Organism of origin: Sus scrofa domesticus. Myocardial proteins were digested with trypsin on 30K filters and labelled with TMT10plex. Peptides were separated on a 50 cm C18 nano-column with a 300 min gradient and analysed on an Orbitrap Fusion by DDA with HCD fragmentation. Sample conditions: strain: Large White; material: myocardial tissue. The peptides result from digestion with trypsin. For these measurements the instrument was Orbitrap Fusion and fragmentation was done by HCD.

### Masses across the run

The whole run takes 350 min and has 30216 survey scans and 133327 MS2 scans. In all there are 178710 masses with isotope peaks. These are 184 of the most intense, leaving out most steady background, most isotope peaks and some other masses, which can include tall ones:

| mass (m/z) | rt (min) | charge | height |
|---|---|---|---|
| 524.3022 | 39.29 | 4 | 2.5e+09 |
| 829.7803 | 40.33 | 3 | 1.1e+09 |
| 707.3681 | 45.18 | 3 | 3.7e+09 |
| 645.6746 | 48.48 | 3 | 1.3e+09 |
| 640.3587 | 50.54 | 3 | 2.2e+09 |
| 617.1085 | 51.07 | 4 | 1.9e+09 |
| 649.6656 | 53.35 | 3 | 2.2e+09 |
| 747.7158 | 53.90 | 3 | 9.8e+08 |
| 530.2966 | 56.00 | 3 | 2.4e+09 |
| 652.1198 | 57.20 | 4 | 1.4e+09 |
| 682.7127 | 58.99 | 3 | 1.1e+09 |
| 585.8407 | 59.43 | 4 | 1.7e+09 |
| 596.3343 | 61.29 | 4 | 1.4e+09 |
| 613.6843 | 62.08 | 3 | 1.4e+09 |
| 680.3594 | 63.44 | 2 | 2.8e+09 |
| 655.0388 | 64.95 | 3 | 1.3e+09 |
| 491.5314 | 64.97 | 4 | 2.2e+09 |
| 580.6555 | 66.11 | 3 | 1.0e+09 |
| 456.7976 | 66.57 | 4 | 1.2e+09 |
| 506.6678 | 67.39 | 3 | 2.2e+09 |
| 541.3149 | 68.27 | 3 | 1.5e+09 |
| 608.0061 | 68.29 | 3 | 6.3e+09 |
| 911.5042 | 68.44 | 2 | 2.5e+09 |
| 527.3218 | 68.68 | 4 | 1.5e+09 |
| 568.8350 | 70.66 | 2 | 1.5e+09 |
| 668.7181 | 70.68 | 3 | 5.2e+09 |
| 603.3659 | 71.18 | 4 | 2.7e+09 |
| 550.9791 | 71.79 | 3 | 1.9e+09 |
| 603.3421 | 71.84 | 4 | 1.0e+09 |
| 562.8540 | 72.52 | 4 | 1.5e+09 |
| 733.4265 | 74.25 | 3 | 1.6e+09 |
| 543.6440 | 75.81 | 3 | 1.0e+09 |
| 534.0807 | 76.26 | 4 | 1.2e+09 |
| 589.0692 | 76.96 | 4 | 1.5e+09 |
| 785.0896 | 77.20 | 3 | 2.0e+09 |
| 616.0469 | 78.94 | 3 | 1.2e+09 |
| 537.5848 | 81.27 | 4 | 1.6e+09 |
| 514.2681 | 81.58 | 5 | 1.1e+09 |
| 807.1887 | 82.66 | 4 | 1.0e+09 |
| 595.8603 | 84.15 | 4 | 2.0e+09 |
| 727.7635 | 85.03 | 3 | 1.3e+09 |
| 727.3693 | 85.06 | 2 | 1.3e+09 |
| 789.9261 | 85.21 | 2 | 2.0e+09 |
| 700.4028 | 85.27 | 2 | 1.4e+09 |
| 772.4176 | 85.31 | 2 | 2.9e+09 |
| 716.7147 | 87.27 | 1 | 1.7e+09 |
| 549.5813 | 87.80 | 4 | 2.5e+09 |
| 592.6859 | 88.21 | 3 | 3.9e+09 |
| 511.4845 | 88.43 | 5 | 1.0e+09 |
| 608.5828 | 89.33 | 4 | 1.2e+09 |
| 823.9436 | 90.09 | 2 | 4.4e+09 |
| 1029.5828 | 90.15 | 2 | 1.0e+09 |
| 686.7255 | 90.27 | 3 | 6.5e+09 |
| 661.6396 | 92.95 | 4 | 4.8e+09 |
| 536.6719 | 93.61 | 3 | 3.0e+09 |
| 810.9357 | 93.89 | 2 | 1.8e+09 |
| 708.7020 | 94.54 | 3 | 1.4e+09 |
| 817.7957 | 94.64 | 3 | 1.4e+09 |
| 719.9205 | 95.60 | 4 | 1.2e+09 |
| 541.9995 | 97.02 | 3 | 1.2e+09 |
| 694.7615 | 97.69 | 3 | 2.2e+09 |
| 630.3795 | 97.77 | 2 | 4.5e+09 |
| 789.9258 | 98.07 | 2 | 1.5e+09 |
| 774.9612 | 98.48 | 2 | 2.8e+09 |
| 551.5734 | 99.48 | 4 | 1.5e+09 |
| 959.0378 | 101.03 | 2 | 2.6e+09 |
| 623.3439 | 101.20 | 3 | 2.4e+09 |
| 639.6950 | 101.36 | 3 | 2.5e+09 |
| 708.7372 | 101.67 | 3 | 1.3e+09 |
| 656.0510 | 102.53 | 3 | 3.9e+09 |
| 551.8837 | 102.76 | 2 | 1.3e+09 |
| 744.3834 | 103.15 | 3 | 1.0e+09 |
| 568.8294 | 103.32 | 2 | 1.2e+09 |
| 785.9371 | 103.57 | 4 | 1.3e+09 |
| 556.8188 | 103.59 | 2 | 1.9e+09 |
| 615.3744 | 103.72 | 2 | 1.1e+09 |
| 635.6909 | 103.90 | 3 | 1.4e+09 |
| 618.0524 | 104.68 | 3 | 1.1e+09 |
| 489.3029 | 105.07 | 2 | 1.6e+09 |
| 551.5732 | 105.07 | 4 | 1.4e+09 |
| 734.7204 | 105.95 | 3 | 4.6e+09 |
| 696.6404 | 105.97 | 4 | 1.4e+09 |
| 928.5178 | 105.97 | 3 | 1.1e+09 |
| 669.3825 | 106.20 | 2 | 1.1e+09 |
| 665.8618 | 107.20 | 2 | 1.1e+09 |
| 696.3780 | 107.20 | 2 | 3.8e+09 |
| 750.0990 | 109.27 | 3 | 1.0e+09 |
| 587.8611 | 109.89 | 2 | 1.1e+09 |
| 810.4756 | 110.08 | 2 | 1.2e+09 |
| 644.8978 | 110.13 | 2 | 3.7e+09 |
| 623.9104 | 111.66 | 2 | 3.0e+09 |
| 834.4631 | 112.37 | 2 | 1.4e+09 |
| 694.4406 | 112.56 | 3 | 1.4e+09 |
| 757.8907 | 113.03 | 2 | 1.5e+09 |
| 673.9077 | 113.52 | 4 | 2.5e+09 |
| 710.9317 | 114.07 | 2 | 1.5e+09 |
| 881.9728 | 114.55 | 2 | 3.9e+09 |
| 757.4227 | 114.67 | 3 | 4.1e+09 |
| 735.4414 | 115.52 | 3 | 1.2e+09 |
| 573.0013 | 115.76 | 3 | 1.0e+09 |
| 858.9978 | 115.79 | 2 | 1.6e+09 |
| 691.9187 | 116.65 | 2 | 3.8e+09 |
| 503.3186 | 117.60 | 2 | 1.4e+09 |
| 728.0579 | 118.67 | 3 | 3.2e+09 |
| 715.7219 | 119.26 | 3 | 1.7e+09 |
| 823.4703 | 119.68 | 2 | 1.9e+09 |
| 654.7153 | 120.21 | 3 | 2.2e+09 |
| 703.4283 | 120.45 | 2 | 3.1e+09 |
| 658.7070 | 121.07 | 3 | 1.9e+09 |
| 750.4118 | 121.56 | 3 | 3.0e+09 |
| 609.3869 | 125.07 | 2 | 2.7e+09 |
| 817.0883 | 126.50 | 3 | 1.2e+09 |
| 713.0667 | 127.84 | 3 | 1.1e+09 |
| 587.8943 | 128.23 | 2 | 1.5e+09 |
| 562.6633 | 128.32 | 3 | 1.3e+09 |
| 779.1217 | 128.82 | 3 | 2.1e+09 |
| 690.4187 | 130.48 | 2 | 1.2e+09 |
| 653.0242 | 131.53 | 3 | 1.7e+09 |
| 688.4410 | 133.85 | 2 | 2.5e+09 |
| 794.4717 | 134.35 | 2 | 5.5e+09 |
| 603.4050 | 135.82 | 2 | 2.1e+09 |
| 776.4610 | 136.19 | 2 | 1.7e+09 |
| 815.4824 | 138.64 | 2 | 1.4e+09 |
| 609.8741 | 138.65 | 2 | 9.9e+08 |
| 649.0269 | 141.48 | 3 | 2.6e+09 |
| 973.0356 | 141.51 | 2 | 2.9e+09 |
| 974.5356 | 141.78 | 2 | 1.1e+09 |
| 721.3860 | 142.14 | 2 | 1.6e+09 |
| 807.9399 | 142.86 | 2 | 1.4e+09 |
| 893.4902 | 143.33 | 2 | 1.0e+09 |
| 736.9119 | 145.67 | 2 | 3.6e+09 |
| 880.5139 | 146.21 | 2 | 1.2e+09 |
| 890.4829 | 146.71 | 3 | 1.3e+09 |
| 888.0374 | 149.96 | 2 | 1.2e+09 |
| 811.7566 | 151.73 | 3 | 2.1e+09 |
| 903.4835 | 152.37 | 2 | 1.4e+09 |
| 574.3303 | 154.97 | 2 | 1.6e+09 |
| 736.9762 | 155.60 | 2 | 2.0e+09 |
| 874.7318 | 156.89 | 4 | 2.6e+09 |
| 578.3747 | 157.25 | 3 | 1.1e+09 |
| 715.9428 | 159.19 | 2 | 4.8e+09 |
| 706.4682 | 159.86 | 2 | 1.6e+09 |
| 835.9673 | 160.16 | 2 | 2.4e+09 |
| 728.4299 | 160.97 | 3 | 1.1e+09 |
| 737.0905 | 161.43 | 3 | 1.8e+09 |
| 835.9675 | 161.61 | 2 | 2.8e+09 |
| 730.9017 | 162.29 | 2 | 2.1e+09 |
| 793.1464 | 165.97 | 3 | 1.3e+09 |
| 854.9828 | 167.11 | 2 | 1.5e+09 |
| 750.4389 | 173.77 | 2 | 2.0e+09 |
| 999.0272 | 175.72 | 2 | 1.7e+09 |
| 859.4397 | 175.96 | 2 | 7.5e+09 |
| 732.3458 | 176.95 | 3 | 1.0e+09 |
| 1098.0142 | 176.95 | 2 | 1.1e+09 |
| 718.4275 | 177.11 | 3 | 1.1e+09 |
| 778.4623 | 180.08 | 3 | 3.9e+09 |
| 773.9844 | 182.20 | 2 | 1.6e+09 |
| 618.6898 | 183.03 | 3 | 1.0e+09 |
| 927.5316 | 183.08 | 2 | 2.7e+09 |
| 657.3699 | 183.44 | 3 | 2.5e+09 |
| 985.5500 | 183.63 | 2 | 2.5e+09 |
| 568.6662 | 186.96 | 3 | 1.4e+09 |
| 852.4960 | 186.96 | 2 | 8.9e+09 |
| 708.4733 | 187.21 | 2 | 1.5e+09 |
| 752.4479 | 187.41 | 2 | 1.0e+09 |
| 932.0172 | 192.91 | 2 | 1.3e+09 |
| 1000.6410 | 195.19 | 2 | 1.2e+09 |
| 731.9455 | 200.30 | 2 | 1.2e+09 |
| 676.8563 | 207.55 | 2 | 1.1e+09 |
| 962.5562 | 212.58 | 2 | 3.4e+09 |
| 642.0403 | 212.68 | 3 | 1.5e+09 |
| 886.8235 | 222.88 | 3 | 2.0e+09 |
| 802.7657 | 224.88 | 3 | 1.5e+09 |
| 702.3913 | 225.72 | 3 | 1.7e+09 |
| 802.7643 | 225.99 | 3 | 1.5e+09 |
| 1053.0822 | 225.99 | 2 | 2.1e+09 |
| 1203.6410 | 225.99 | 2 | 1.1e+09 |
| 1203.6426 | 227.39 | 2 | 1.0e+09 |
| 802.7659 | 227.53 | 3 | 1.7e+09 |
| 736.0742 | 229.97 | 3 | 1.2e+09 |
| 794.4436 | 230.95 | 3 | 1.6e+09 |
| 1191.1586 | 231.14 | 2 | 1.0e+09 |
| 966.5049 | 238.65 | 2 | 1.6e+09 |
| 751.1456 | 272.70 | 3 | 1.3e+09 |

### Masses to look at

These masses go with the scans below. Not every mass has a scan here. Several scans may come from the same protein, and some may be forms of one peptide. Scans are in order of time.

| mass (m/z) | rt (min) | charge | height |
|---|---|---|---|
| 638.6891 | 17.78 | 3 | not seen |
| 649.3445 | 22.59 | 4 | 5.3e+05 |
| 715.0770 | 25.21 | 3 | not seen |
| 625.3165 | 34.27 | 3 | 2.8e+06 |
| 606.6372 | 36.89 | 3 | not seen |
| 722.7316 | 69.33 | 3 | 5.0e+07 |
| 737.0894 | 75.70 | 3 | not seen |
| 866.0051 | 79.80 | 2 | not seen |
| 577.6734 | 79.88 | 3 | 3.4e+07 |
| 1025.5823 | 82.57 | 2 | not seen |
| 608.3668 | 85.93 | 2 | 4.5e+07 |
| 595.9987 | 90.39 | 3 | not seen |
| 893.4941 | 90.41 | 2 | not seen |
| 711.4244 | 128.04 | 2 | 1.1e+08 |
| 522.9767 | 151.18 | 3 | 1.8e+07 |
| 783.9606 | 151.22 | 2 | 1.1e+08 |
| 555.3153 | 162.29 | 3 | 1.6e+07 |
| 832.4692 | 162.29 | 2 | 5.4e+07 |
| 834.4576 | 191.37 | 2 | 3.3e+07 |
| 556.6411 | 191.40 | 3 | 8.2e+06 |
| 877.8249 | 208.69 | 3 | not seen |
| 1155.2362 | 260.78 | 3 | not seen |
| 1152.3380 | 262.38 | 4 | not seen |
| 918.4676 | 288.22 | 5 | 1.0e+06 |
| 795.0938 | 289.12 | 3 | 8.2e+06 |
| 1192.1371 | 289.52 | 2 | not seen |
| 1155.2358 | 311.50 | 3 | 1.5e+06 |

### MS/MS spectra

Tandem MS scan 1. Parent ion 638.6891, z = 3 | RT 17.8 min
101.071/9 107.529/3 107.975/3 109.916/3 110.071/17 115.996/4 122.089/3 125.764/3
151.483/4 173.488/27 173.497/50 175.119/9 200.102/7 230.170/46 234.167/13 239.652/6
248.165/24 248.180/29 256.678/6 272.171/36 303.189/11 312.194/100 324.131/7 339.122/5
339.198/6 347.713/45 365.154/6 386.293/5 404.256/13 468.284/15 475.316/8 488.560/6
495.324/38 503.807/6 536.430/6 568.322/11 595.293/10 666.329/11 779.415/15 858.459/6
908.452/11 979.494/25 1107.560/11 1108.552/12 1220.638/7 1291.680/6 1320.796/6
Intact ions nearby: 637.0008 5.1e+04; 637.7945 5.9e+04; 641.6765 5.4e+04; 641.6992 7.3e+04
Hits:
  [TMT6plex]-KHQALQAEIAGHEPR (85%)
  K[TMT6plex]HQALQAEIAGHEPR (15%)
Source protein: Spectrin alpha chain, non-erythrocytic 1 (SPTAN1, A0A8D1ZZX4)
Peaks accounted for, taking the likeliest candidate: y1 = 175.119; y2 = 272.171; y5 = 595.293; y6 = 666.329; y7 = 779.415; y8 = 908.452; y9 = 979.494; y10 = 1107.560; y11 = 1220.638; y12 = 1291.680; b2 = 495.324; b2++ = 248.165; b3++ = 312.194; b4++ = 347.713; b5++ = 404.256; b6++ = 468.284; b7++ = 503.807; b8++ = 568.322; b2-NH3++ = 239.652; b3-H2O++ = 303.189; b4-NH3++ = 339.198; internal-QA = 200.102; internal-GHE = 324.131; Imm-Q = 101.071; Imm-H = 110.071; intact tag = 230.170

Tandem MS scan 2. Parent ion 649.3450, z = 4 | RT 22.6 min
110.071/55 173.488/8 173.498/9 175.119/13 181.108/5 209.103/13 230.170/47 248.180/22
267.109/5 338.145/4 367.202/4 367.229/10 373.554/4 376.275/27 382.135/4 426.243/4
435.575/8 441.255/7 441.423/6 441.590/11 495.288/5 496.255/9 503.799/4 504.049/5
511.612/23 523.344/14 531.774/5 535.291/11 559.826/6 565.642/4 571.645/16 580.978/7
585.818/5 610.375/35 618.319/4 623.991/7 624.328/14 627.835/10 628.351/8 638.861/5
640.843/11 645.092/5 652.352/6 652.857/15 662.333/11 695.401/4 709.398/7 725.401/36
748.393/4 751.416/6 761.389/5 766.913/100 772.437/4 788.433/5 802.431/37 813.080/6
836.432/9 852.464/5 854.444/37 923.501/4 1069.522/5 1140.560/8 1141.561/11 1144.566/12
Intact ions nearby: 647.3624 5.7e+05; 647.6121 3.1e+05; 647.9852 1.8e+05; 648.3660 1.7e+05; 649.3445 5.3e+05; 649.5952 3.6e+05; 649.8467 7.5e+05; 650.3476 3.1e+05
Hits:
  [TMT6plex]-HQEHK[TMT6plex]GEIDAHEDSFK[TMT6plex] (99%)
Source protein: Spectrin alpha chain, non-erythrocytic 1 (SPTAN1, A0A8D1ZZX4)
Peaks accounted for: y1 = 376.275; y2 = 523.344; y3 = 610.375; y4 = 725.401; y5 = 854.444; y6++ = 496.255; y7++ = 531.774; b1 = 367.229; b2 = 495.288; b3 = 624.328; b4 = 761.389; b5++ = 559.826; b5+++ = 373.554; b7++ = 652.857; b7+++ = 435.575; b8++ = 709.398; b9++ = 766.913; b9+++ = 511.612; b10++ = 802.431; b10+++ = 535.291; b11+++ = 580.978; b12+++ = 623.991; b13+++ = 662.333; y5-H2O = 836.432; precursor-NH3++++ = 645.092; internal-AH-CO = 181.108; internal-AH = 209.103; internal-EH = 267.109; internal-AHE = 338.145; internal-HED = 382.135; Imm-H = 110.071; intact tag = 230.170
Further peaks fit a co-eluting peptide: [TMT6plex]-GTYTVTASNR, charge 2, m/z 649.85; its peaks: y1 = 175.119; b4 = 652.352; y7 = 748.393; b5 = 751.416; b6 = 852.464; b7 = 923.501

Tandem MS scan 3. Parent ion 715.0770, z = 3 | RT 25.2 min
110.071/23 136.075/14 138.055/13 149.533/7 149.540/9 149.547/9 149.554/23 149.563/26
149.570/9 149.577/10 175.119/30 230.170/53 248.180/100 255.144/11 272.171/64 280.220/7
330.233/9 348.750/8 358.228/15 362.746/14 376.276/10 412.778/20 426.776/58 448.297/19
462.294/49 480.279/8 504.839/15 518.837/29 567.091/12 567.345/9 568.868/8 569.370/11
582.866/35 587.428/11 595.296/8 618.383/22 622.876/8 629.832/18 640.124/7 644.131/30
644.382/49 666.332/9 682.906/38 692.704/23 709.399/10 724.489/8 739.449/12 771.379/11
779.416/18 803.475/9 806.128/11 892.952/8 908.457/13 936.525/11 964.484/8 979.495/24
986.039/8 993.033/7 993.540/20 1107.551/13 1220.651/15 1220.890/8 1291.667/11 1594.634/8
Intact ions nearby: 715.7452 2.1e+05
Relative to scan 1, the neutral mass is about 229.16 Da heavier. The peaks in common include scan 1's y2, y5, y6, y7, y8, y9, y10 and y12. Moved by the same mass, divided by the ion's charge: that scan's b2 to 724.489, b2++ to 362.746, b3++ to 426.776, b4++ to 462.294, b5++ to 518.837.
Hits:
  [TMT6plex]-K[TMT6plex]HQALQAEIAGHEPR (99%)
Source protein: Spectrin alpha chain, non-erythrocytic 1 (SPTAN1, A0A8D1ZZX4)
Peaks accounted for: y1 = 175.119; y2 = 272.171; y5 = 595.296; y6 = 666.332; y7 = 779.416; y8 = 908.457; y9 = 979.495; y10 = 1107.551; y12 = 1291.667; b1 = 587.428; b2 = 724.489; b2++ = 362.746; b3++ = 426.776; b4++ = 462.294; b5++ = 518.837; b6++ = 582.866; b7++ = 618.383; b8++ = 682.906; b9++ = 739.449; b11++ = 803.475; b13++ = 936.525; y2-NH3 = 255.144; precursor-NH3+++ = 709.399; Imm-H = 110.071; intact tag = 230.170

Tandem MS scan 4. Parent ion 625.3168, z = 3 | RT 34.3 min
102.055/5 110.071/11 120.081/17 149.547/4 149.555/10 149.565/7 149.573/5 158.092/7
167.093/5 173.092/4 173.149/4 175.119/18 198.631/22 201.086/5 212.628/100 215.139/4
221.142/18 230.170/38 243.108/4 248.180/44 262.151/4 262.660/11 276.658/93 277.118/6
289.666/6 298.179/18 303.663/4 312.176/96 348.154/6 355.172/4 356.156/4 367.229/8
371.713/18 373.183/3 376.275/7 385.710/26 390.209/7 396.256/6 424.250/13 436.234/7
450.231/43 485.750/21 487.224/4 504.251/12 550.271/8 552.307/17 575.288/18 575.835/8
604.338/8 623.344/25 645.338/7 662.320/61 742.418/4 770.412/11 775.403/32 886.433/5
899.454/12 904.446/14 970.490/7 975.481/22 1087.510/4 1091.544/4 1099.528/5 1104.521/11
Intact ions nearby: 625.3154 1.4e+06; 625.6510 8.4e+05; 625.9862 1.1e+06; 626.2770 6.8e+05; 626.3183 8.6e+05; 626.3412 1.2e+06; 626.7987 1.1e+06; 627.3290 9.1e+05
Hits:
  [TMT6plex]-H[Carbamidomethyl]QAFEAELSANQSR (90%)
Source protein: Spectrin alpha chain, non-erythrocytic 1 (SPTAN1, A0A8D1ZZX4)
Peaks accounted for: y1 = 175.119; y2 = 262.151; y3 = 390.209; y4 = 504.251; y5 = 575.288; y6 = 662.320; y7 = 775.403; y8 = 904.446; y9 = 975.481; y10 = 1104.521; b1 = 424.250; b1++ = 212.628; b2 = 552.307; b2++ = 276.658; b3 = 623.344; b3++ = 312.176; b4 = 770.412; b4++ = 385.710; b5 = 899.454; b5++ = 450.231; b6 = 970.490; b6++ = 485.750; b7 = 1099.528; b7++ = 550.271; y1-NH3 = 158.092; y3-NH3 = 373.183; y4-NH3 = 487.224; y8-H2O = 886.433; b3-NH3++ = 303.663; a1 = 396.256; a4 = 742.418; internal-EA-CO = 173.092; internal-EA = 201.086; internal-NQ = 243.108; internal-FE = 277.118; internal-AFE = 348.154; Imm-E = 102.055; Imm-H = 110.071; Imm-F = 120.081; intact tag = 230.170

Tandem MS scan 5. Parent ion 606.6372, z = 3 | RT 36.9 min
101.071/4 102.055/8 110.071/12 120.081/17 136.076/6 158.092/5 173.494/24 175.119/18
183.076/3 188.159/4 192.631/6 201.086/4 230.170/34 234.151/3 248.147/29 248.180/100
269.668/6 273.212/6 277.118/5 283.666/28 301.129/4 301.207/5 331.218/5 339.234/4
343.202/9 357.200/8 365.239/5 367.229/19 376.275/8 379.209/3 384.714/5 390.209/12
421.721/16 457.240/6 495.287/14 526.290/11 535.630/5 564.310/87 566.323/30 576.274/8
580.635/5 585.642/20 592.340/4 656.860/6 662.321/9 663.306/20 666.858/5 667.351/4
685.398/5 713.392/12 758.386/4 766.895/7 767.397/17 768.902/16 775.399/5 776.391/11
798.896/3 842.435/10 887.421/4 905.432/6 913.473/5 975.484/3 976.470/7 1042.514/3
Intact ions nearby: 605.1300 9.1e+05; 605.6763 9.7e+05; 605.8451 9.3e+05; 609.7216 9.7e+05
Hits:
  [TMT6plex]-HQAFEAELSAN[Deamidated]QSR (95%)
Source protein: Spectrin alpha chain, non-erythrocytic 1 (SPTAN1, A0A8D1ZZX4)
Peaks accounted for: y1 = 175.119; y3 = 390.209; y5 = 576.274; y6 = 663.306; y7 = 776.391; y8 = 905.432; y9 = 976.470; b1 = 367.229; b2 = 495.287; b2++ = 248.147; b3 = 566.323; b3++ = 283.666; b4 = 713.392; b4++ = 357.200; b5 = 842.435; b5++ = 421.721; b6 = 913.473; b6++ = 457.240; b7 = 1042.514; y1-NH3 = 158.092; y7-H2O = 758.386; y8-H2O = 887.421; a1 = 339.234; a4 = 685.398; internal-EA-H2O = 183.076; internal-EA = 201.086; internal-FE = 277.118; Imm-Q = 101.071; Imm-E = 102.055; Imm-H = 110.071; Imm-F = 120.081; intact tag = 230.170

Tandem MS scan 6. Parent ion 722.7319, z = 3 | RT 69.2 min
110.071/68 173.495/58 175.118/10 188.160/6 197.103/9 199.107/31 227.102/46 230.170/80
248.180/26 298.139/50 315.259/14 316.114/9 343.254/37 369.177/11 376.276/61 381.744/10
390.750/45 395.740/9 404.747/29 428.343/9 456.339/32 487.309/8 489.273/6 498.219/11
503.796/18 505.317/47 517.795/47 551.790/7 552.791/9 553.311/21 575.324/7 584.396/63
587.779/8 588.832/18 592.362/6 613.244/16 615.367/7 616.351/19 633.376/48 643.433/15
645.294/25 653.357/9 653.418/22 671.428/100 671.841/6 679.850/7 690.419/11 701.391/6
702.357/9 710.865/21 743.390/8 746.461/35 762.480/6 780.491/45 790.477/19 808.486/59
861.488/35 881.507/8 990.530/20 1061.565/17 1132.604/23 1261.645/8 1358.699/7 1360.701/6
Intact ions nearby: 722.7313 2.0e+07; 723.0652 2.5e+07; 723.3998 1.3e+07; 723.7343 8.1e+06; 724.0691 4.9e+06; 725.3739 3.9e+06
Hits:
  [TMT6plex]-LIQSHPEAAEDLQEK[TMT6plex] (99%)
Source protein: Spectrin alpha chain, non-erythrocytic 1 (SPTAN1, A0A8D1ZZX4)
Peaks accounted for: y1 = 376.276; y2 = 505.317; y3 = 633.376; y4 = 746.461; y5 = 861.488; y6 = 990.530; y7 = 1061.565; y8 = 1132.604; y9 = 1261.645; y10 = 1358.699; y10++ = 679.850; b1 = 343.254; b2 = 456.339; b3 = 584.396; b4 = 671.428; b5 = 808.486; b5++ = 404.747; b7++ = 517.795; b8++ = 553.311; b9++ = 588.832; b10++ = 653.357; b11++ = 710.865; y2-H2O = 487.309; y3-H2O = 615.367; y3-NH3 = 616.351; b4-H2O = 653.418; b5-H2O = 790.477; b5-H2O++ = 395.740; b11-NH3++ = 702.357; a1 = 315.259; a2 = 428.343; a4 = 643.433; a5 = 780.491; internal-PE-CO = 199.107; internal-PE = 227.102; internal-PEA = 298.139; internal-AED = 316.114; internal-PEAA = 369.177; internal-PEAAE = 498.219; internal-PEAAED = 613.244; Imm-H = 110.071; intact tag = 230.170

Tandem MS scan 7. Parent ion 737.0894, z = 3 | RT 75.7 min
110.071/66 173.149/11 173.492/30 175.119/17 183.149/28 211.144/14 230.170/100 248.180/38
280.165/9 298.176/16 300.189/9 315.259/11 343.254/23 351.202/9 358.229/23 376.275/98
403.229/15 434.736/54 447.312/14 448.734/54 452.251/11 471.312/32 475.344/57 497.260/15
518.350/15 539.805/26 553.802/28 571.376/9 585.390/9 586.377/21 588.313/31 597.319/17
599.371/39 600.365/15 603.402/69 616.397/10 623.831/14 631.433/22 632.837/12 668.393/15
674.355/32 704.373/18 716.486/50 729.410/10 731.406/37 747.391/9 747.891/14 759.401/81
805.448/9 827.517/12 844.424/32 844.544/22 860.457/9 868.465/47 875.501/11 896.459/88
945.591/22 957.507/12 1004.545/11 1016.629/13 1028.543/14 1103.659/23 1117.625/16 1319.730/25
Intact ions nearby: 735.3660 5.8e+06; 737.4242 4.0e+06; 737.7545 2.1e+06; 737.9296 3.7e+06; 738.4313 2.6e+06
Hits:
  [TMT6plex]-LQQC[Carbamidomethyl]HPLSATQIQVK[TMT6plex] (99%)
Source protein: Spectrin alpha chain, non-erythrocytic 1 (SPTAN1, A0A8D1ZZX4)
Peaks accounted for: y1 = 376.275; y2 = 475.344; y3 = 603.402; y4 = 716.486; y5 = 844.544; y6 = 945.591; y7 = 1016.629; y8 = 1103.659; b1 = 343.254; b2 = 471.312; b3 = 599.371; b4 = 759.401; b5 = 896.459; b5++ = 448.734; b6++ = 497.260; b7++ = 553.802; b8++ = 597.319; b9++ = 632.837; b11++ = 747.391; y3-H2O = 585.390; y3-NH3 = 586.377; y5-NH3 = 827.517; y9-NH3++ = 600.365; b8-H2O++ = 588.313; b9-H2O++ = 623.831; b10-H2O++ = 674.355; a1 = 315.259; a3 = 571.376; a5 = 868.465; precursor-NH3+++ = 731.406; internal-PL-CO = 183.149; internal-PL = 211.144; internal-PLS-H2O = 280.165; internal-PLS = 298.176; Imm-H = 110.071; intact tag = 230.170; b11++ 13C = 747.891
Further peaks fit a co-eluting peptide: [TMT6plex]-QLEEDIAAK[TMT6plex], charge 2, m/z 737.93; its peaks: y2 = 447.312; y3 = 518.350; y4 = 631.433; b5 = 844.424; y6 = 875.501; b6 = 957.507; y7 = 1004.545; b7 = 1028.543; y8 = 1117.625

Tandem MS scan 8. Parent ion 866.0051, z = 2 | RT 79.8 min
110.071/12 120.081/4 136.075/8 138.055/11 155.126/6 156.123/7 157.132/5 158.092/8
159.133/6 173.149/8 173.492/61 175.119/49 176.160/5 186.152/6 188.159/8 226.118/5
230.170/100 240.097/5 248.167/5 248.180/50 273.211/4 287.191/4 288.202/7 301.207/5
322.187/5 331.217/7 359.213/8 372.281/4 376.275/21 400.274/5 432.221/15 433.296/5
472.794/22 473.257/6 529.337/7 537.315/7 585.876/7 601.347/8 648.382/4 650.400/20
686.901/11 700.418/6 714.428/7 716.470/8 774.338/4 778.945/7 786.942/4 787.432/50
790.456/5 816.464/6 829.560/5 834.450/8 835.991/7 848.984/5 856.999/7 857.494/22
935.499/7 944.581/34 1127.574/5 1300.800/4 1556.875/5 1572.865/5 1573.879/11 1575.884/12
Hits:
  [TMT6plex]-EK[TMT6plex]LDILEQER (99%)
Source protein: Spectrin alpha chain, non-erythrocytic 1 (SPTAN1, A0A8D1ZZX4)
Peaks accounted for: y1 = 175.119; y3 = 432.221; y6 = 787.432; y9++ = 686.901; b1 = 359.213; b2 = 716.470; b3 = 829.560; b4 = 944.581; b5++ = 529.337; b6++ = 585.876; b7++ = 650.400; b8++ = 714.428; b9 = 1556.875; b9++ = 778.945; y1-NH3 = 158.092; a1 = 331.217; precursor-H2O++ = 856.999; precursor-NH3++ = 857.494; intact tag = 230.170

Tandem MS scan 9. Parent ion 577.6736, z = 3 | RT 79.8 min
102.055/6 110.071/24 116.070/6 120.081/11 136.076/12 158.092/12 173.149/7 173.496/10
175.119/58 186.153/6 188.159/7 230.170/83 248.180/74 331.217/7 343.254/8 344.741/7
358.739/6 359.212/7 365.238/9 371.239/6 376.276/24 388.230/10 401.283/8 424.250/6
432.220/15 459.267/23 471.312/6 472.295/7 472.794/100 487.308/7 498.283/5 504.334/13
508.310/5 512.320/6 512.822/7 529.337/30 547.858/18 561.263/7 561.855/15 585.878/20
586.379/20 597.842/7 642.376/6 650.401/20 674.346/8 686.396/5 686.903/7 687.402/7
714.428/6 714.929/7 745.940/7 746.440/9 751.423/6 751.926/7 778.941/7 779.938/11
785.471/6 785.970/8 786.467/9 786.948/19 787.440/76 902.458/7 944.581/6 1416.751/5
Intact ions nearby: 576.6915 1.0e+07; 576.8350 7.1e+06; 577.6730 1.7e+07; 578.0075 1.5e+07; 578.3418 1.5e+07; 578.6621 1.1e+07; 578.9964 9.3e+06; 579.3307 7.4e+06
Same neutral mass as scan 8, in a different charge state and at about the same time. Shared peaks include that scan's b4, b5++, b6++, b7++, b8++, y1, y3 and y9++.
Hits:
  [TMT6plex]-EK[TMT6plex]LDILEQER (99%)
Source protein: Spectrin alpha chain, non-erythrocytic 1 (SPTAN1, A0A8D1ZZX4)
Peaks accounted for: y1 = 175.119; y3 = 432.220; y4 = 561.263; y5 = 674.346; y7 = 902.458; y9++ = 686.903; b1 = 359.212; b2++ = 358.739; b4 = 944.581; b4++ = 472.794; b5++ = 529.337; b6++ = 585.878; b7++ = 650.401; b8++ = 714.428; y1-NH3 = 158.092; a1 = 331.217; internal-K[TMT6plex]LD = 586.379; Imm-E = 102.055; intact tag = 230.170; y9++ 13C = 687.402; b8++ 13C = 714.929

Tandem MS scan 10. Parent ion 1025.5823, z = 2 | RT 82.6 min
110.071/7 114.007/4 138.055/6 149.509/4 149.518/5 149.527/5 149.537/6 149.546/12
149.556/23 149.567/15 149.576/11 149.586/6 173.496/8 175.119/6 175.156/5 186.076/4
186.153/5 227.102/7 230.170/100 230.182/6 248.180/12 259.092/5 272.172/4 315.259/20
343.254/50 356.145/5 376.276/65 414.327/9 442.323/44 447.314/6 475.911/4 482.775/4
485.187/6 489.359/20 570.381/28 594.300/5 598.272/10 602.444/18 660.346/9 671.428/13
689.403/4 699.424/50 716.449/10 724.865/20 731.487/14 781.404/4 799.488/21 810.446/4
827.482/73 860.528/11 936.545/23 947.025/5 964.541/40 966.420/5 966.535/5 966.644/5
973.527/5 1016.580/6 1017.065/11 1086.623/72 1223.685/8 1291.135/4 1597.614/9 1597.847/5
Hits:
  [TMT6plex]-LVQEQHPEEELIK[TMT6plex] (99%)
Source protein: Spectrin alpha chain, non-erythrocytic 1 (SPTAN1, A0A8D1ZZX4)
Peaks accounted for: y1 = 376.276; y2 = 489.359; y3 = 602.444; y4 = 731.487; y5 = 860.528; y7 = 1086.623; y8 = 1223.685; b1 = 343.254; b2 = 442.323; b3 = 570.381; b4 = 699.424; b5 = 827.482; b6 = 964.541; b6++ = 482.775; b9++ = 660.346; b10++ = 724.865; b11++ = 781.404; a1 = 315.259; a2 = 414.327; a4 = 671.428; a5 = 799.488; a6 = 936.545; precursor-H2O++ = 1016.580; precursor-NH3++ = 1017.065; internal-PE = 227.102; internal-EE = 259.092; internal-PEE = 356.145; internal-PEEE = 485.187; internal-PEEEL = 598.272; Imm-H = 110.071; intact tag = 230.170

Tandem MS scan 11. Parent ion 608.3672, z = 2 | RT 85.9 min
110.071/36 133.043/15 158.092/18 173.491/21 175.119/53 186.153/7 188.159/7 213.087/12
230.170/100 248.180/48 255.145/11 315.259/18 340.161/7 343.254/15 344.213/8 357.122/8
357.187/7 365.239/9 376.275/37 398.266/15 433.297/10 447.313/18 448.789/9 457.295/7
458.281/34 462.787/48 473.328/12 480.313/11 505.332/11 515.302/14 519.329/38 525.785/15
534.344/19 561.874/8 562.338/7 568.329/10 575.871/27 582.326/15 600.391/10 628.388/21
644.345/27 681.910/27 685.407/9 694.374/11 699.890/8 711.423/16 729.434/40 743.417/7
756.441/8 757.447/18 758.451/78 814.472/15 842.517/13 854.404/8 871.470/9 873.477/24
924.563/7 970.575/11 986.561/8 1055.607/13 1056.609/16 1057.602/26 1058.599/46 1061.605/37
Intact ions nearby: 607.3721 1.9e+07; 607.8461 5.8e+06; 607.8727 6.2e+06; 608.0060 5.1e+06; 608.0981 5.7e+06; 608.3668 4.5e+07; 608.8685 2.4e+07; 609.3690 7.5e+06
Hits:
  [TMT6plex]-IDGITIQAR (99%)
Source protein: Spectrin alpha chain, non-erythrocytic 1 (SPTAN1, A0A8D1ZZX4)
Peaks accounted for: y1 = 175.119; y7 = 758.451; y8 = 873.477; b1 = 343.254; b2 = 458.281; b3 = 515.302; b4 = 628.388; b5 = 729.434; b6 = 842.517; b7 = 970.575; y1-NH3 = 158.092; y3-NH3 = 357.187; b5-H2O = 711.423; a1 = 315.259; a4 = 600.391; intact tag = 230.170
Further peaks fit a co-eluting peptide: [TMT6plex]-VEADVAGHGQEVLIR, charge 3, m/z 608.01; its peaks: b4 = 644.345; b5 = 743.417; y7 = 814.472; b7 = 871.470

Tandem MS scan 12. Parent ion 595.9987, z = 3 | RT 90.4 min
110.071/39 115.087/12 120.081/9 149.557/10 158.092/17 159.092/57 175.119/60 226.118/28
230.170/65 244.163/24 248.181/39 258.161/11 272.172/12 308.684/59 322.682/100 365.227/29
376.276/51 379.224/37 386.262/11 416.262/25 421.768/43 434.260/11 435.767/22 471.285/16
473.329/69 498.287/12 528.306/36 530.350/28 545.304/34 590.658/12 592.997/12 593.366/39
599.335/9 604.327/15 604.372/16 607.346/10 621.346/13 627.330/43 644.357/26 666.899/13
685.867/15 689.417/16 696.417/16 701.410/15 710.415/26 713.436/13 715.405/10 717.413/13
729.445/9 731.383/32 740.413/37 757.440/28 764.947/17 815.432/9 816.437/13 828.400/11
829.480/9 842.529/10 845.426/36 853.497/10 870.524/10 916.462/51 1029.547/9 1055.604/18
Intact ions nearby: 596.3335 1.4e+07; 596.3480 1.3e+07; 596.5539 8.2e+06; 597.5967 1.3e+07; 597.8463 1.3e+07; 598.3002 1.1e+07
Hits:
  [TMT6plex]-REELIANWEQIR (99%)
Source protein: Spectrin alpha chain, non-erythrocytic 1 (SPTAN1, A0A8D1ZZX4)
Peaks accounted for: y1 = 175.119; y3 = 416.262; y4 = 545.304; y5 = 731.383; y6 = 845.426; y7 = 916.462; y8 = 1029.547; b2++ = 258.161; b3 = 644.357; b3++ = 322.682; b4 = 757.440; b4++ = 379.224; b5 = 870.524; b5++ = 435.767; b6++ = 471.285; b7 = 1055.604; b7++ = 528.306; b8++ = 621.346; b9++ = 685.867; y1-NH3 = 158.092; y6-NH3 = 828.400; b2-NH3 = 498.287; b3-NH3 = 627.330; b4-NH3 = 740.413; b5-NH3 = 853.497; a4 = 729.445; a5 = 842.529; Imm-W = 159.092; intact tag = 230.170

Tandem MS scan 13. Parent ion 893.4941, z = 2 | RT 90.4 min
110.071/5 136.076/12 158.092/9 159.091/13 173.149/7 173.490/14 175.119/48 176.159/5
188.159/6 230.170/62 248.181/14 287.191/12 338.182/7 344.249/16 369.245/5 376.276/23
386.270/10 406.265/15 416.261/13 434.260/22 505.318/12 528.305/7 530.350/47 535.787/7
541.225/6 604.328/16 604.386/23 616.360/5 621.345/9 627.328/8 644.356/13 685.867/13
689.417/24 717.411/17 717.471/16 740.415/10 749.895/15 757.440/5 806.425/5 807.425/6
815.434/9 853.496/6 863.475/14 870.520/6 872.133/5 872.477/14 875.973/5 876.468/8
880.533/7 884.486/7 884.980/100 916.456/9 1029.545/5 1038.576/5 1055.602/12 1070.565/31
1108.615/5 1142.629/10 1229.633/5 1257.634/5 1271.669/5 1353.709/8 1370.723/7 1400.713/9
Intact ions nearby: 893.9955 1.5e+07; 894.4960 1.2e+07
Same neutral mass as scan 12, at another charge and at about the same time. Shared peaks include scan 12's b7, b7++, b8++, b9++, y1, y3, y7 and y8.
Hits:
  [TMT6plex]-REELIANWEQIR (99%)
Source protein: Spectrin alpha chain, non-erythrocytic 1 (SPTAN1, A0A8D1ZZX4)
Peaks accounted for: y1 = 175.119; y3 = 416.261; y7 = 916.456; y8 = 1029.545; y9 = 1142.629; y10 = 1271.669; y11 = 1400.713; b1 = 386.270; b3 = 644.356; b4 = 757.440; b5 = 870.520; b7 = 1055.602; b7++ = 528.305; b8++ = 621.345; b9 = 1370.723; b9++ = 685.867; b10++ = 749.895; y1-NH3 = 158.092; b3-NH3 = 627.328; b4-NH3 = 740.415; b5-NH3 = 853.496; b7-NH3 = 1038.576; b9-NH3 = 1353.709; a3 = 616.360; precursor-H2O++ = 884.486; precursor-NH3++ = 884.980; Imm-W = 159.091; intact tag = 230.170

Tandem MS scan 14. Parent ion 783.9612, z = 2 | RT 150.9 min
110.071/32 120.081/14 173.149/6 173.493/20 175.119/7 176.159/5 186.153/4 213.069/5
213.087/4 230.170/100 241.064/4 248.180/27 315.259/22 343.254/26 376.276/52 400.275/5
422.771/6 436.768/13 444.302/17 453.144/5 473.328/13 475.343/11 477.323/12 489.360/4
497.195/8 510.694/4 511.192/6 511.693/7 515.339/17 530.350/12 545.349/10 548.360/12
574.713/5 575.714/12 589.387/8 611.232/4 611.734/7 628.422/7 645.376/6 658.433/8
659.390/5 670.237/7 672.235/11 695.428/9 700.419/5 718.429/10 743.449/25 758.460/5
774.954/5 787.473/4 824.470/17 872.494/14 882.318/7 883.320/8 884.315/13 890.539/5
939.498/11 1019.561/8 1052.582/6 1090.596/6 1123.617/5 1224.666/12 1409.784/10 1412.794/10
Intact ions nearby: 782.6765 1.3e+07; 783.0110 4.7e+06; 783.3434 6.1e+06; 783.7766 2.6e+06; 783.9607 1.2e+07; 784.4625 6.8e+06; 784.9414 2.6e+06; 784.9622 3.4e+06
Hits:
  [TMT6plex]-ITALDEFATK[TMT6plex] (99%)
Source protein: Spectrin alpha chain, non-erythrocytic 1 (SPTAN1, A0A8D1ZZX4)
Peaks accounted for: y1 = 376.276; y2 = 477.323; y3 = 548.360; y4 = 695.428; y5 = 824.470; y6 = 939.498; y7 = 1052.582; y8 = 1123.617; y9 = 1224.666; b1 = 343.254; b2 = 444.302; b3 = 515.339; b4 = 628.422; b5 = 743.449; b6 = 872.494; b7 = 1019.561; b8 = 1090.596; y3-H2O = 530.350; a1 = 315.259; precursor-H2O++ = 774.954; Imm-F = 120.081; intact tag = 230.170

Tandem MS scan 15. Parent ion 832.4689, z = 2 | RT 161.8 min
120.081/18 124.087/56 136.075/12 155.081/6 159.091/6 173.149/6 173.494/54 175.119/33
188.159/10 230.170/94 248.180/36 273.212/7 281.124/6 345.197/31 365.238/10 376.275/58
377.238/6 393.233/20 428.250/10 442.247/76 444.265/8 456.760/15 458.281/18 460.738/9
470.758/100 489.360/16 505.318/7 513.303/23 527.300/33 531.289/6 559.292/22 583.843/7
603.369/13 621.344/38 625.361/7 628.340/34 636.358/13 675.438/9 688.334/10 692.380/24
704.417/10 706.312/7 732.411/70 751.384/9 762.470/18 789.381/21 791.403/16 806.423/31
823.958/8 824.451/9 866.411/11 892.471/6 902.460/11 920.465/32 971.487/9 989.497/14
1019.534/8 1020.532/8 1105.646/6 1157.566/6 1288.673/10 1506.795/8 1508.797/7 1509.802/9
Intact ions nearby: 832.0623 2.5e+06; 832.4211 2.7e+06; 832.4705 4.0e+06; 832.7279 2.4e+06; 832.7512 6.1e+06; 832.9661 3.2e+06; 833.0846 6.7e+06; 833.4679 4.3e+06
Hits:
  [TMT6plex]-DVDETISWIK[TMT6plex] (99%)
Source protein: Spectrin alpha chain, non-erythrocytic 1 (SPTAN1, A0A8D1ZZX4)
Peaks accounted for: y1 = 376.275; y2 = 489.360; y3 = 675.438; y4 = 762.470; y7 = 1105.646; b1 = 345.197; b2 = 444.265; b3 = 559.292; b4 = 688.334; b5 = 789.381; b6 = 902.460; b7 = 989.497; b7-H2O = 971.487; b8-H2O = 1157.566; precursor-NH3++ = 823.958; Imm-W = 159.091; intact tag = 230.170

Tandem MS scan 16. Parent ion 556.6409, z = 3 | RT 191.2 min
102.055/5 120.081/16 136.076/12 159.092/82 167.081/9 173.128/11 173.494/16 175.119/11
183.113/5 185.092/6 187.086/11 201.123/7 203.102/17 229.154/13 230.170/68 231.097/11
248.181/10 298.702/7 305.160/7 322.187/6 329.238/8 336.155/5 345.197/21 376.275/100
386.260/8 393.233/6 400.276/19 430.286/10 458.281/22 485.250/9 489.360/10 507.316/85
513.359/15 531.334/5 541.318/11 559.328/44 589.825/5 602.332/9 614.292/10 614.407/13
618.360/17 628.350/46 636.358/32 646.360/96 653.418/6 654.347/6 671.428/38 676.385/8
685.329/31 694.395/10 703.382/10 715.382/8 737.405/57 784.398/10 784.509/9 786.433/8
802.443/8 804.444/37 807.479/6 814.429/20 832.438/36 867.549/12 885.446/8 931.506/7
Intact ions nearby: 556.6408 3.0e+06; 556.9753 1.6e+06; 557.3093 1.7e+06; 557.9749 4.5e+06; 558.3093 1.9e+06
Hits:
  [TMT6plex]-DLTSWVTEMK[TMT6plex] (99%)
Source protein: Spectrin alpha chain, non-erythrocytic 1 (SPTAN1, A0A8D1ZZX4)
Peaks accounted for: y1 = 376.275; y2 = 507.316; y3 = 636.358; y4 = 737.405; b1 = 345.197; b2 = 458.281; b3 = 559.328; b4 = 646.360; b5 = 832.438; b6 = 931.506; b3-H2O = 541.318; b4-H2O = 628.350; b5-H2O = 814.429; a2 = 430.286; a3 = 531.334; a5 = 804.444; internal-VT-CO = 173.128; internal-VT-H2O = 183.113; internal-VT = 201.123; internal-TE-CO = 203.102; internal-TE = 231.097; Imm-E = 102.055; Imm-W = 159.092; intact tag = 230.170

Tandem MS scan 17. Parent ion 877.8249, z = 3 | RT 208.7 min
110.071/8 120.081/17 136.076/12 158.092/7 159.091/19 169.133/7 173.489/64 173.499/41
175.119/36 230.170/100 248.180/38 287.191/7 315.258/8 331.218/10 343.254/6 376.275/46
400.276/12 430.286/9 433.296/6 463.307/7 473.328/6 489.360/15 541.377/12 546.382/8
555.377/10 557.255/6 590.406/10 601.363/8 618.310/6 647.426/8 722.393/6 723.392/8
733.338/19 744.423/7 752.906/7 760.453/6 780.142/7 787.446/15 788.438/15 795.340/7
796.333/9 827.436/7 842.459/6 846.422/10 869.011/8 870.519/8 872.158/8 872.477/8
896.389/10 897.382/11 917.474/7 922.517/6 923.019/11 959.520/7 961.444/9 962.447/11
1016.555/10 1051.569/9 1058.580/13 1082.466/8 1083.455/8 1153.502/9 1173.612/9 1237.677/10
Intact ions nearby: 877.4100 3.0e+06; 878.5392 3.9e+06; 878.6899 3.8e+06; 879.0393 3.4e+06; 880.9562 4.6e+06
Hits:
  [TMT6plex]-GLVSSDELAK[TMT6plex]DVTGAEALLER (99%)
Source protein: Spectrin alpha chain, non-erythrocytic 1 (SPTAN1, A0A8D1ZZX4)
Peaks accounted for: y1 = 175.119; y5 = 601.363; y9 = 959.520; y10 = 1058.580; y11 = 1173.612; y15++ = 922.517; b1 = 287.191; b2 = 400.276; b6 = 788.438; b7 = 917.474; b11++ = 787.446; b17++ = 1051.569; y1-NH3 = 158.092; precursor-NH3+++ = 872.158; intact tag = 230.170; y15++ 13C = 923.019

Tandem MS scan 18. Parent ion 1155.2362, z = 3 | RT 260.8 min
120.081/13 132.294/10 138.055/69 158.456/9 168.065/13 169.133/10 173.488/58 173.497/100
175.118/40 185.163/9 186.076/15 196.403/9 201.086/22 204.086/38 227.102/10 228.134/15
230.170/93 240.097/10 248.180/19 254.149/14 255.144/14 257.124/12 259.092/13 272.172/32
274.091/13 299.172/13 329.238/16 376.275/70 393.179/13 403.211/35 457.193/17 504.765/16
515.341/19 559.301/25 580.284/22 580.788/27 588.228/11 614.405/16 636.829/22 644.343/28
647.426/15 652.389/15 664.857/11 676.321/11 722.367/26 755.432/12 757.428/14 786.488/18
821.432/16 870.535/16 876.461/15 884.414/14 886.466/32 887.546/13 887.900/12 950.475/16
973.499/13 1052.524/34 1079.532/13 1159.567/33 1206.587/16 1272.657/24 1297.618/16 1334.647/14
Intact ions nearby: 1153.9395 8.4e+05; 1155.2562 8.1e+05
Hits:
  [TMT6plex]-VAEDLESEGLMAEEVQAVQQQEVYGVMPR (99%)
Source protein: Spectrin alpha chain, non-erythrocytic 1 (SPTAN1, A0A8D1ZZX4)
Peaks accounted for: y1 = 175.118; y2 = 272.172; y3 = 403.211; y5 = 559.301; y6 = 722.367; y7 = 821.432; y8 = 950.475; y10 = 1206.587; y11 = 1334.647; b1 = 329.238; b4 = 644.343; b5 = 757.428; b6 = 886.466; b7 = 973.499; b9 = 1159.567; b10 = 1272.657; y2-NH3 = 255.144; internal-VQA = 299.172; intact tag = 230.170

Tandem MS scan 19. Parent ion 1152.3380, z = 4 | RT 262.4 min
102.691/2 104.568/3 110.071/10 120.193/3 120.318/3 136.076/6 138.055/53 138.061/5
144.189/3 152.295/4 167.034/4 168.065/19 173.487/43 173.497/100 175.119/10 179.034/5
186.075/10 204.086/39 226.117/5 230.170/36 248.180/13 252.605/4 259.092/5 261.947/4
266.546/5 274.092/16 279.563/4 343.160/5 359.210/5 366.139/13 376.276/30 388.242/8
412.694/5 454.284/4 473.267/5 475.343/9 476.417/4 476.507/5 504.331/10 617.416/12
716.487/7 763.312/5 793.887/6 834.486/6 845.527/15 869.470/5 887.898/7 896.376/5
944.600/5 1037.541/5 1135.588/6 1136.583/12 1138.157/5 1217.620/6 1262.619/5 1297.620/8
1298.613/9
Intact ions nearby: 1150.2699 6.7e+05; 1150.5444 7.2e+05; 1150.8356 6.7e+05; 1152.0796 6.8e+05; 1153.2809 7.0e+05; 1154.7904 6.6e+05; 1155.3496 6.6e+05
Hits:
  [TMT6plex]-EC[Carbamidomethyl]EDVM[Oxidation]DWINDK[TMT6plex]EAIVTSEELGQDLEHVEVLQK[TMT6plex] selected as M+2 (80%)
  [TMT6plex]-EC[Carbamidomethyl]EDVM[Oxidation]DWIN[Deamidated]DK[TMT6plex]EAIVTSEELGQDLEHVEVLQK[TMT6plex] selected as M+1 (5%)
Source protein: Spectrin alpha chain, non-erythrocytic 1 (SPTAN1, A0A8D1ZZX4)
Peaks accounted for, taking the likeliest candidate: y1 = 376.276; y2 = 504.331; y3 = 617.416; y4 = 716.487; y5 = 845.527; y6 = 944.600; b1 = 359.210; b4 = 763.312; Imm-H = 110.071; intact tag = 230.170

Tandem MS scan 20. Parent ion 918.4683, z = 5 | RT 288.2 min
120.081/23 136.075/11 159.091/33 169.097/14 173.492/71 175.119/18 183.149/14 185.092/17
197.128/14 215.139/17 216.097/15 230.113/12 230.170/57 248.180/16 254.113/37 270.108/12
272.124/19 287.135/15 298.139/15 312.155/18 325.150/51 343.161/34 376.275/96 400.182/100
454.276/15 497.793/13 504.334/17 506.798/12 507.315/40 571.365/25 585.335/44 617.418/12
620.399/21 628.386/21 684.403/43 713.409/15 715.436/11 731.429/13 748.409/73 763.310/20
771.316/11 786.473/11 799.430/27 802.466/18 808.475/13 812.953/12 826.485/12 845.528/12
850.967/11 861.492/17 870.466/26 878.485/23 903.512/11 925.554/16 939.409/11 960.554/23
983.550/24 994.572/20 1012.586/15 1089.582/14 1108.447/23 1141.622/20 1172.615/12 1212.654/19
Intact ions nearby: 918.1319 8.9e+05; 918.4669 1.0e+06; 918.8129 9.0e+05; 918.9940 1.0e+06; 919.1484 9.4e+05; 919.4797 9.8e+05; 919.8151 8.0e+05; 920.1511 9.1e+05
Hits:
  [TMT6plex]-EC[Carbamidomethyl]EDVMDWINDK[TMT6plex]EAIVTSEELGQDLEHVEVLQK[TMT6plex] (60%)
Source protein: Spectrin alpha chain, non-erythrocytic 1 (SPTAN1, A0A8D1ZZX4), if the peptide is right
Peaks accounted for: y1 = 376.275; y2 = 504.334; y3 = 617.418; y5 = 845.528; b4 = 763.310; b7 = 1108.447; Imm-W = 159.091; intact tag = 230.170

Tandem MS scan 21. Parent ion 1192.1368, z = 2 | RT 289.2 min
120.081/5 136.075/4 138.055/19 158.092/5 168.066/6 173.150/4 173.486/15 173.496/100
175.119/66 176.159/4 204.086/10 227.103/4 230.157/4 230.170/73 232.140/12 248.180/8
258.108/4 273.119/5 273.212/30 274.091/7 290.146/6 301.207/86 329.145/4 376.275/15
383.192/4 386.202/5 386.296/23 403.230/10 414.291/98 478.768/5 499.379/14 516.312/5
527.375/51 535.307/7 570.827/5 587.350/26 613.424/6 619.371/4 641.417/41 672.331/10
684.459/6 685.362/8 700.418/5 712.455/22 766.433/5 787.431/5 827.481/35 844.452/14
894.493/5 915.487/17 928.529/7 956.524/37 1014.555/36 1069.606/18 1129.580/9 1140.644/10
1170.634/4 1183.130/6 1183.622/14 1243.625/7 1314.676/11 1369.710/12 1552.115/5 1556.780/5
Hits:
  [TMT6plex]-ALINADELANDVAGAEALLDR (99%)
Source protein: Spectrin alpha chain, non-erythrocytic 1 (SPTAN1, A0A8D1ZZX4)
Peaks accounted for: y1 = 175.119; y2 = 290.146; y3 = 403.230; y4 = 516.312; y5 = 587.350; y7 = 787.431; y8 = 844.452; y9 = 915.487; y10 = 1014.555; y11 = 1129.580; y12 = 1243.625; y15 = 1556.780; b1 = 301.207; b2 = 414.291; b3 = 527.375; b4 = 641.417; b5 = 712.455; b6 = 827.481; b7 = 956.524; b8 = 1069.606; b9 = 1140.644; b11 = 1369.710; y1-NH3 = 158.092; y2-NH3 = 273.119; y3-NH3 = 386.202; a1 = 273.212; a2 = 386.296; a3 = 499.379; a4 = 613.424; a5 = 684.459; a7 = 928.529; precursor-H2O++ = 1183.130; precursor-NH3++ = 1183.622; internal-GAE = 258.108; internal-NDV = 329.145; intact tag = 230.170

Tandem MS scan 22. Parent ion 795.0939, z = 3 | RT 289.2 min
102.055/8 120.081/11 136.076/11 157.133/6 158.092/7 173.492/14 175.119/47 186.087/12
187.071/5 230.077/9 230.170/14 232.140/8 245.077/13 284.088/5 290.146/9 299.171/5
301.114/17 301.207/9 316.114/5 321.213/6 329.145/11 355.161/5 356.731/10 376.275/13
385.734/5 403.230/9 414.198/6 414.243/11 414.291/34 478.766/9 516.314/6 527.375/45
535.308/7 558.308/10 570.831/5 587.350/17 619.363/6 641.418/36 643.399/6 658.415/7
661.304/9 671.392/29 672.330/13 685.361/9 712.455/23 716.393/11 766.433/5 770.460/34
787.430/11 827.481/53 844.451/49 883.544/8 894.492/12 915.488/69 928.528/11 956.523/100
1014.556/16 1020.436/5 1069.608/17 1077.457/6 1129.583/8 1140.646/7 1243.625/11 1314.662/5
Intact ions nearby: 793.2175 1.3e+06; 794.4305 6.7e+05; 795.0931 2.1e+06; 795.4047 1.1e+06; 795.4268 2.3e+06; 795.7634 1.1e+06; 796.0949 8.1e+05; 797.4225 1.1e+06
Same neutral mass as scan 21, at another charge and at about the same time. The peaks in common include scan 21's y4, y5, y7, y8, y9, y10, y11 and y12.
Hits:
  [TMT6plex]-ALINADELANDVAGAEALLDR (99%)
Source protein: Spectrin alpha chain, non-erythrocytic 1 (SPTAN1, A0A8D1ZZX4)
Peaks accounted for: y1 = 175.119; y2 = 290.146; y3 = 403.230; y4 = 516.314; y5 = 587.350; y6 = 716.393; y7 = 787.430; y8 = 844.451; y9 = 915.488; y10 = 1014.556; y11 = 1129.583; y12 = 1243.625; y13 = 1314.662; b1 = 301.207; b2 = 414.291; b3 = 527.375; b4 = 641.418; b5 = 712.455; b6 = 827.481; b7 = 956.523; b8 = 1069.608; b9 = 1140.646; y1-NH3 = 158.092; a7 = 928.528; internal-NA = 186.087; internal-AD = 187.071; internal-ND = 230.077; internal-DE = 245.077; internal-INA = 299.171; internal-NAD = 301.114; internal-ADE = 316.114; internal-NDV = 329.145; internal-INAD = 414.198; Imm-E = 102.055; intact tag = 230.170

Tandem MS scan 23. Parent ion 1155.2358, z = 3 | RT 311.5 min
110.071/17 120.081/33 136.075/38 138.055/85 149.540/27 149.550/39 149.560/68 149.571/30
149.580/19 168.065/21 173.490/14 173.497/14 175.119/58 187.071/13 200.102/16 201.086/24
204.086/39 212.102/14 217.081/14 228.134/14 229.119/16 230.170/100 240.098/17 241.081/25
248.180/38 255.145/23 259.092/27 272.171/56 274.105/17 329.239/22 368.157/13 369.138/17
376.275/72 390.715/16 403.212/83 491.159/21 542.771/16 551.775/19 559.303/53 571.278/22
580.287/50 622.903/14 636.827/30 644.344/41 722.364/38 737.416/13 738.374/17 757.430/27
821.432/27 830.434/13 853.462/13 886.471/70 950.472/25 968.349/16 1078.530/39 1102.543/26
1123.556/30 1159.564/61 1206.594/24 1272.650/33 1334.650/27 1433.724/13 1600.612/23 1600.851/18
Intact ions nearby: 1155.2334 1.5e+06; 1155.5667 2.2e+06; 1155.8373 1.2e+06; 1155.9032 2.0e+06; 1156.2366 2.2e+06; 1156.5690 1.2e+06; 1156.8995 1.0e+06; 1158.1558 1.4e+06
The same precursor as scan 18, but 51 min later. Recurring here: that scan's y2, y3, y5, y6, y7, y8, y10 and y11.
Hits:
  [TMT6plex]-VAEDLESEGLMAEEVQAVQQQEVYGVMPR (99%)
Source protein: Spectrin alpha chain, non-erythrocytic 1 (SPTAN1, A0A8D1ZZX4)
Peaks accounted for: y1 = 175.119; y2 = 272.171; y3 = 403.212; y5 = 559.303; y6 = 722.364; y7 = 821.432; y8 = 950.472; y9 = 1078.530; y10 = 1206.594; y11 = 1334.650; y12 = 1433.724; b1 = 329.239; b4 = 644.344; b5 = 757.430; b6 = 886.471; b8 = 1102.543; b9 = 1159.564; b10 = 1272.650; y2-NH3 = 255.145; internal-EG = 187.071; internal-QA = 200.102; internal-AE = 201.086; internal-ES = 217.081; internal-VQ = 228.134; internal-DL = 229.119; internal-EE-H2O = 241.081; internal-EE = 259.092; internal-SEG = 274.105; Imm-Y = 136.075; intact tag = 230.170

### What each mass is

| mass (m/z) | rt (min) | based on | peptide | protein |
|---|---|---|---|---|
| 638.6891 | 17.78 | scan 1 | [TMT6plex]-KHQALQAEIAGHEPR (site uncertain) | SPTAN1 |
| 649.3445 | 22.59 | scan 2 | [TMT6plex]-HQEHK[TMT6plex]GEIDAHEDSFK[TMT6plex] | SPTAN1 |
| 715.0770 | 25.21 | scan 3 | [TMT6plex]-K[TMT6plex]HQALQAEIAGHEPR | SPTAN1 |
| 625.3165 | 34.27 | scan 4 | [TMT6plex]-H[Carbamidomethyl]QAFEAELSANQSR | SPTAN1 |
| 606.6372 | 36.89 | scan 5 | [TMT6plex]-HQAFEAELSAN[Deamidated]QSR | SPTAN1 |
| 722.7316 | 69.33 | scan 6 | [TMT6plex]-LIQSHPEAAEDLQEK[TMT6plex] | SPTAN1 |
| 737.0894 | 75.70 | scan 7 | [TMT6plex]-LQQC[Carbamidomethyl]HPLSATQIQVK[TMT6plex] | SPTAN1 |
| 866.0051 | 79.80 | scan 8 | [TMT6plex]-EK[TMT6plex]LDILEQER | SPTAN1 |
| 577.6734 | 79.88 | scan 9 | [TMT6plex]-EK[TMT6plex]LDILEQER | SPTAN1 |
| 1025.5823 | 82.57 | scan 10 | [TMT6plex]-LVQEQHPEEELIK[TMT6plex] | SPTAN1 |
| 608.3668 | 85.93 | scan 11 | [TMT6plex]-IDGITIQAR | SPTAN1 |
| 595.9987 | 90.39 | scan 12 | [TMT6plex]-REELIANWEQIR | SPTAN1 |
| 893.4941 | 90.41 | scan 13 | [TMT6plex]-REELIANWEQIR | SPTAN1 |
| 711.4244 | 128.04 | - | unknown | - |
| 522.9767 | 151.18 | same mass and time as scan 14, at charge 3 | [TMT6plex]-ITALDEFATK[TMT6plex] | SPTAN1 |
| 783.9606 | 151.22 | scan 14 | [TMT6plex]-ITALDEFATK[TMT6plex] | SPTAN1 |
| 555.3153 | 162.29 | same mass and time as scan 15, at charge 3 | [TMT6plex]-DVDETISWIK[TMT6plex] | SPTAN1 |
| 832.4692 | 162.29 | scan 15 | [TMT6plex]-DVDETISWIK[TMT6plex] | SPTAN1 |
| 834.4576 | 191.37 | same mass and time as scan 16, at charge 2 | [TMT6plex]-DLTSWVTEMK[TMT6plex] | SPTAN1 |
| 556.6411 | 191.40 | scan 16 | [TMT6plex]-DLTSWVTEMK[TMT6plex] | SPTAN1 |
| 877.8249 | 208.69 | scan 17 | [TMT6plex]-GLVSSDELAK[TMT6plex]DVTGAEALLER | SPTAN1 |
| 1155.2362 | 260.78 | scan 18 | [TMT6plex]-VAEDLESEGLMAEEVQAVQQQEVYGVMPR | SPTAN1 |
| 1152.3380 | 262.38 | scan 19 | [TMT6plex]-EC[Carbamidomethyl]EDVM[Oxidation]DWINDK[TMT6plex]EAIVTSEELGQDLEHVEVLQK[TMT6plex] selected as M+2 (uncertain) | SPTAN1 |
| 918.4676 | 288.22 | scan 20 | [TMT6plex]-EC[Carbamidomethyl]EDVMDWINDK[TMT6plex]EAIVTSEELGQDLEHVEVLQK[TMT6plex] (uncertain) | SPTAN1, if the peptide is right |
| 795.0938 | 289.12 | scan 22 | [TMT6plex]-ALINADELANDVAGAEALLDR | SPTAN1 |
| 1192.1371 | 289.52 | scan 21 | [TMT6plex]-ALINADELANDVAGAEALLDR | SPTAN1 |
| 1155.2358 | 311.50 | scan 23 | [TMT6plex]-VAEDLESEGLMAEEVQAVQQQEVYGVMPR | SPTAN1 |

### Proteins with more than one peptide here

- Scans 1, 2, 3, 4, 5, 6, 7, 8, 9, 10, 11, 12, 13, 14, 15, 16, 17, 18, 19, 21, 22 and 23: 16 peptides of Spectrin alpha chain, non-erythrocytic 1 (SPTAN1, A0A8D1ZZX4). These scans cover residues 169-201, 227-239, 275-284, 333-359, 384-430, 535-544, 626-639, 746-754, 837-851, 1165-1193, 1311-1325, 1372-1392 and 1430-1439 of its 2510 residues. Scan 20 may belong here too.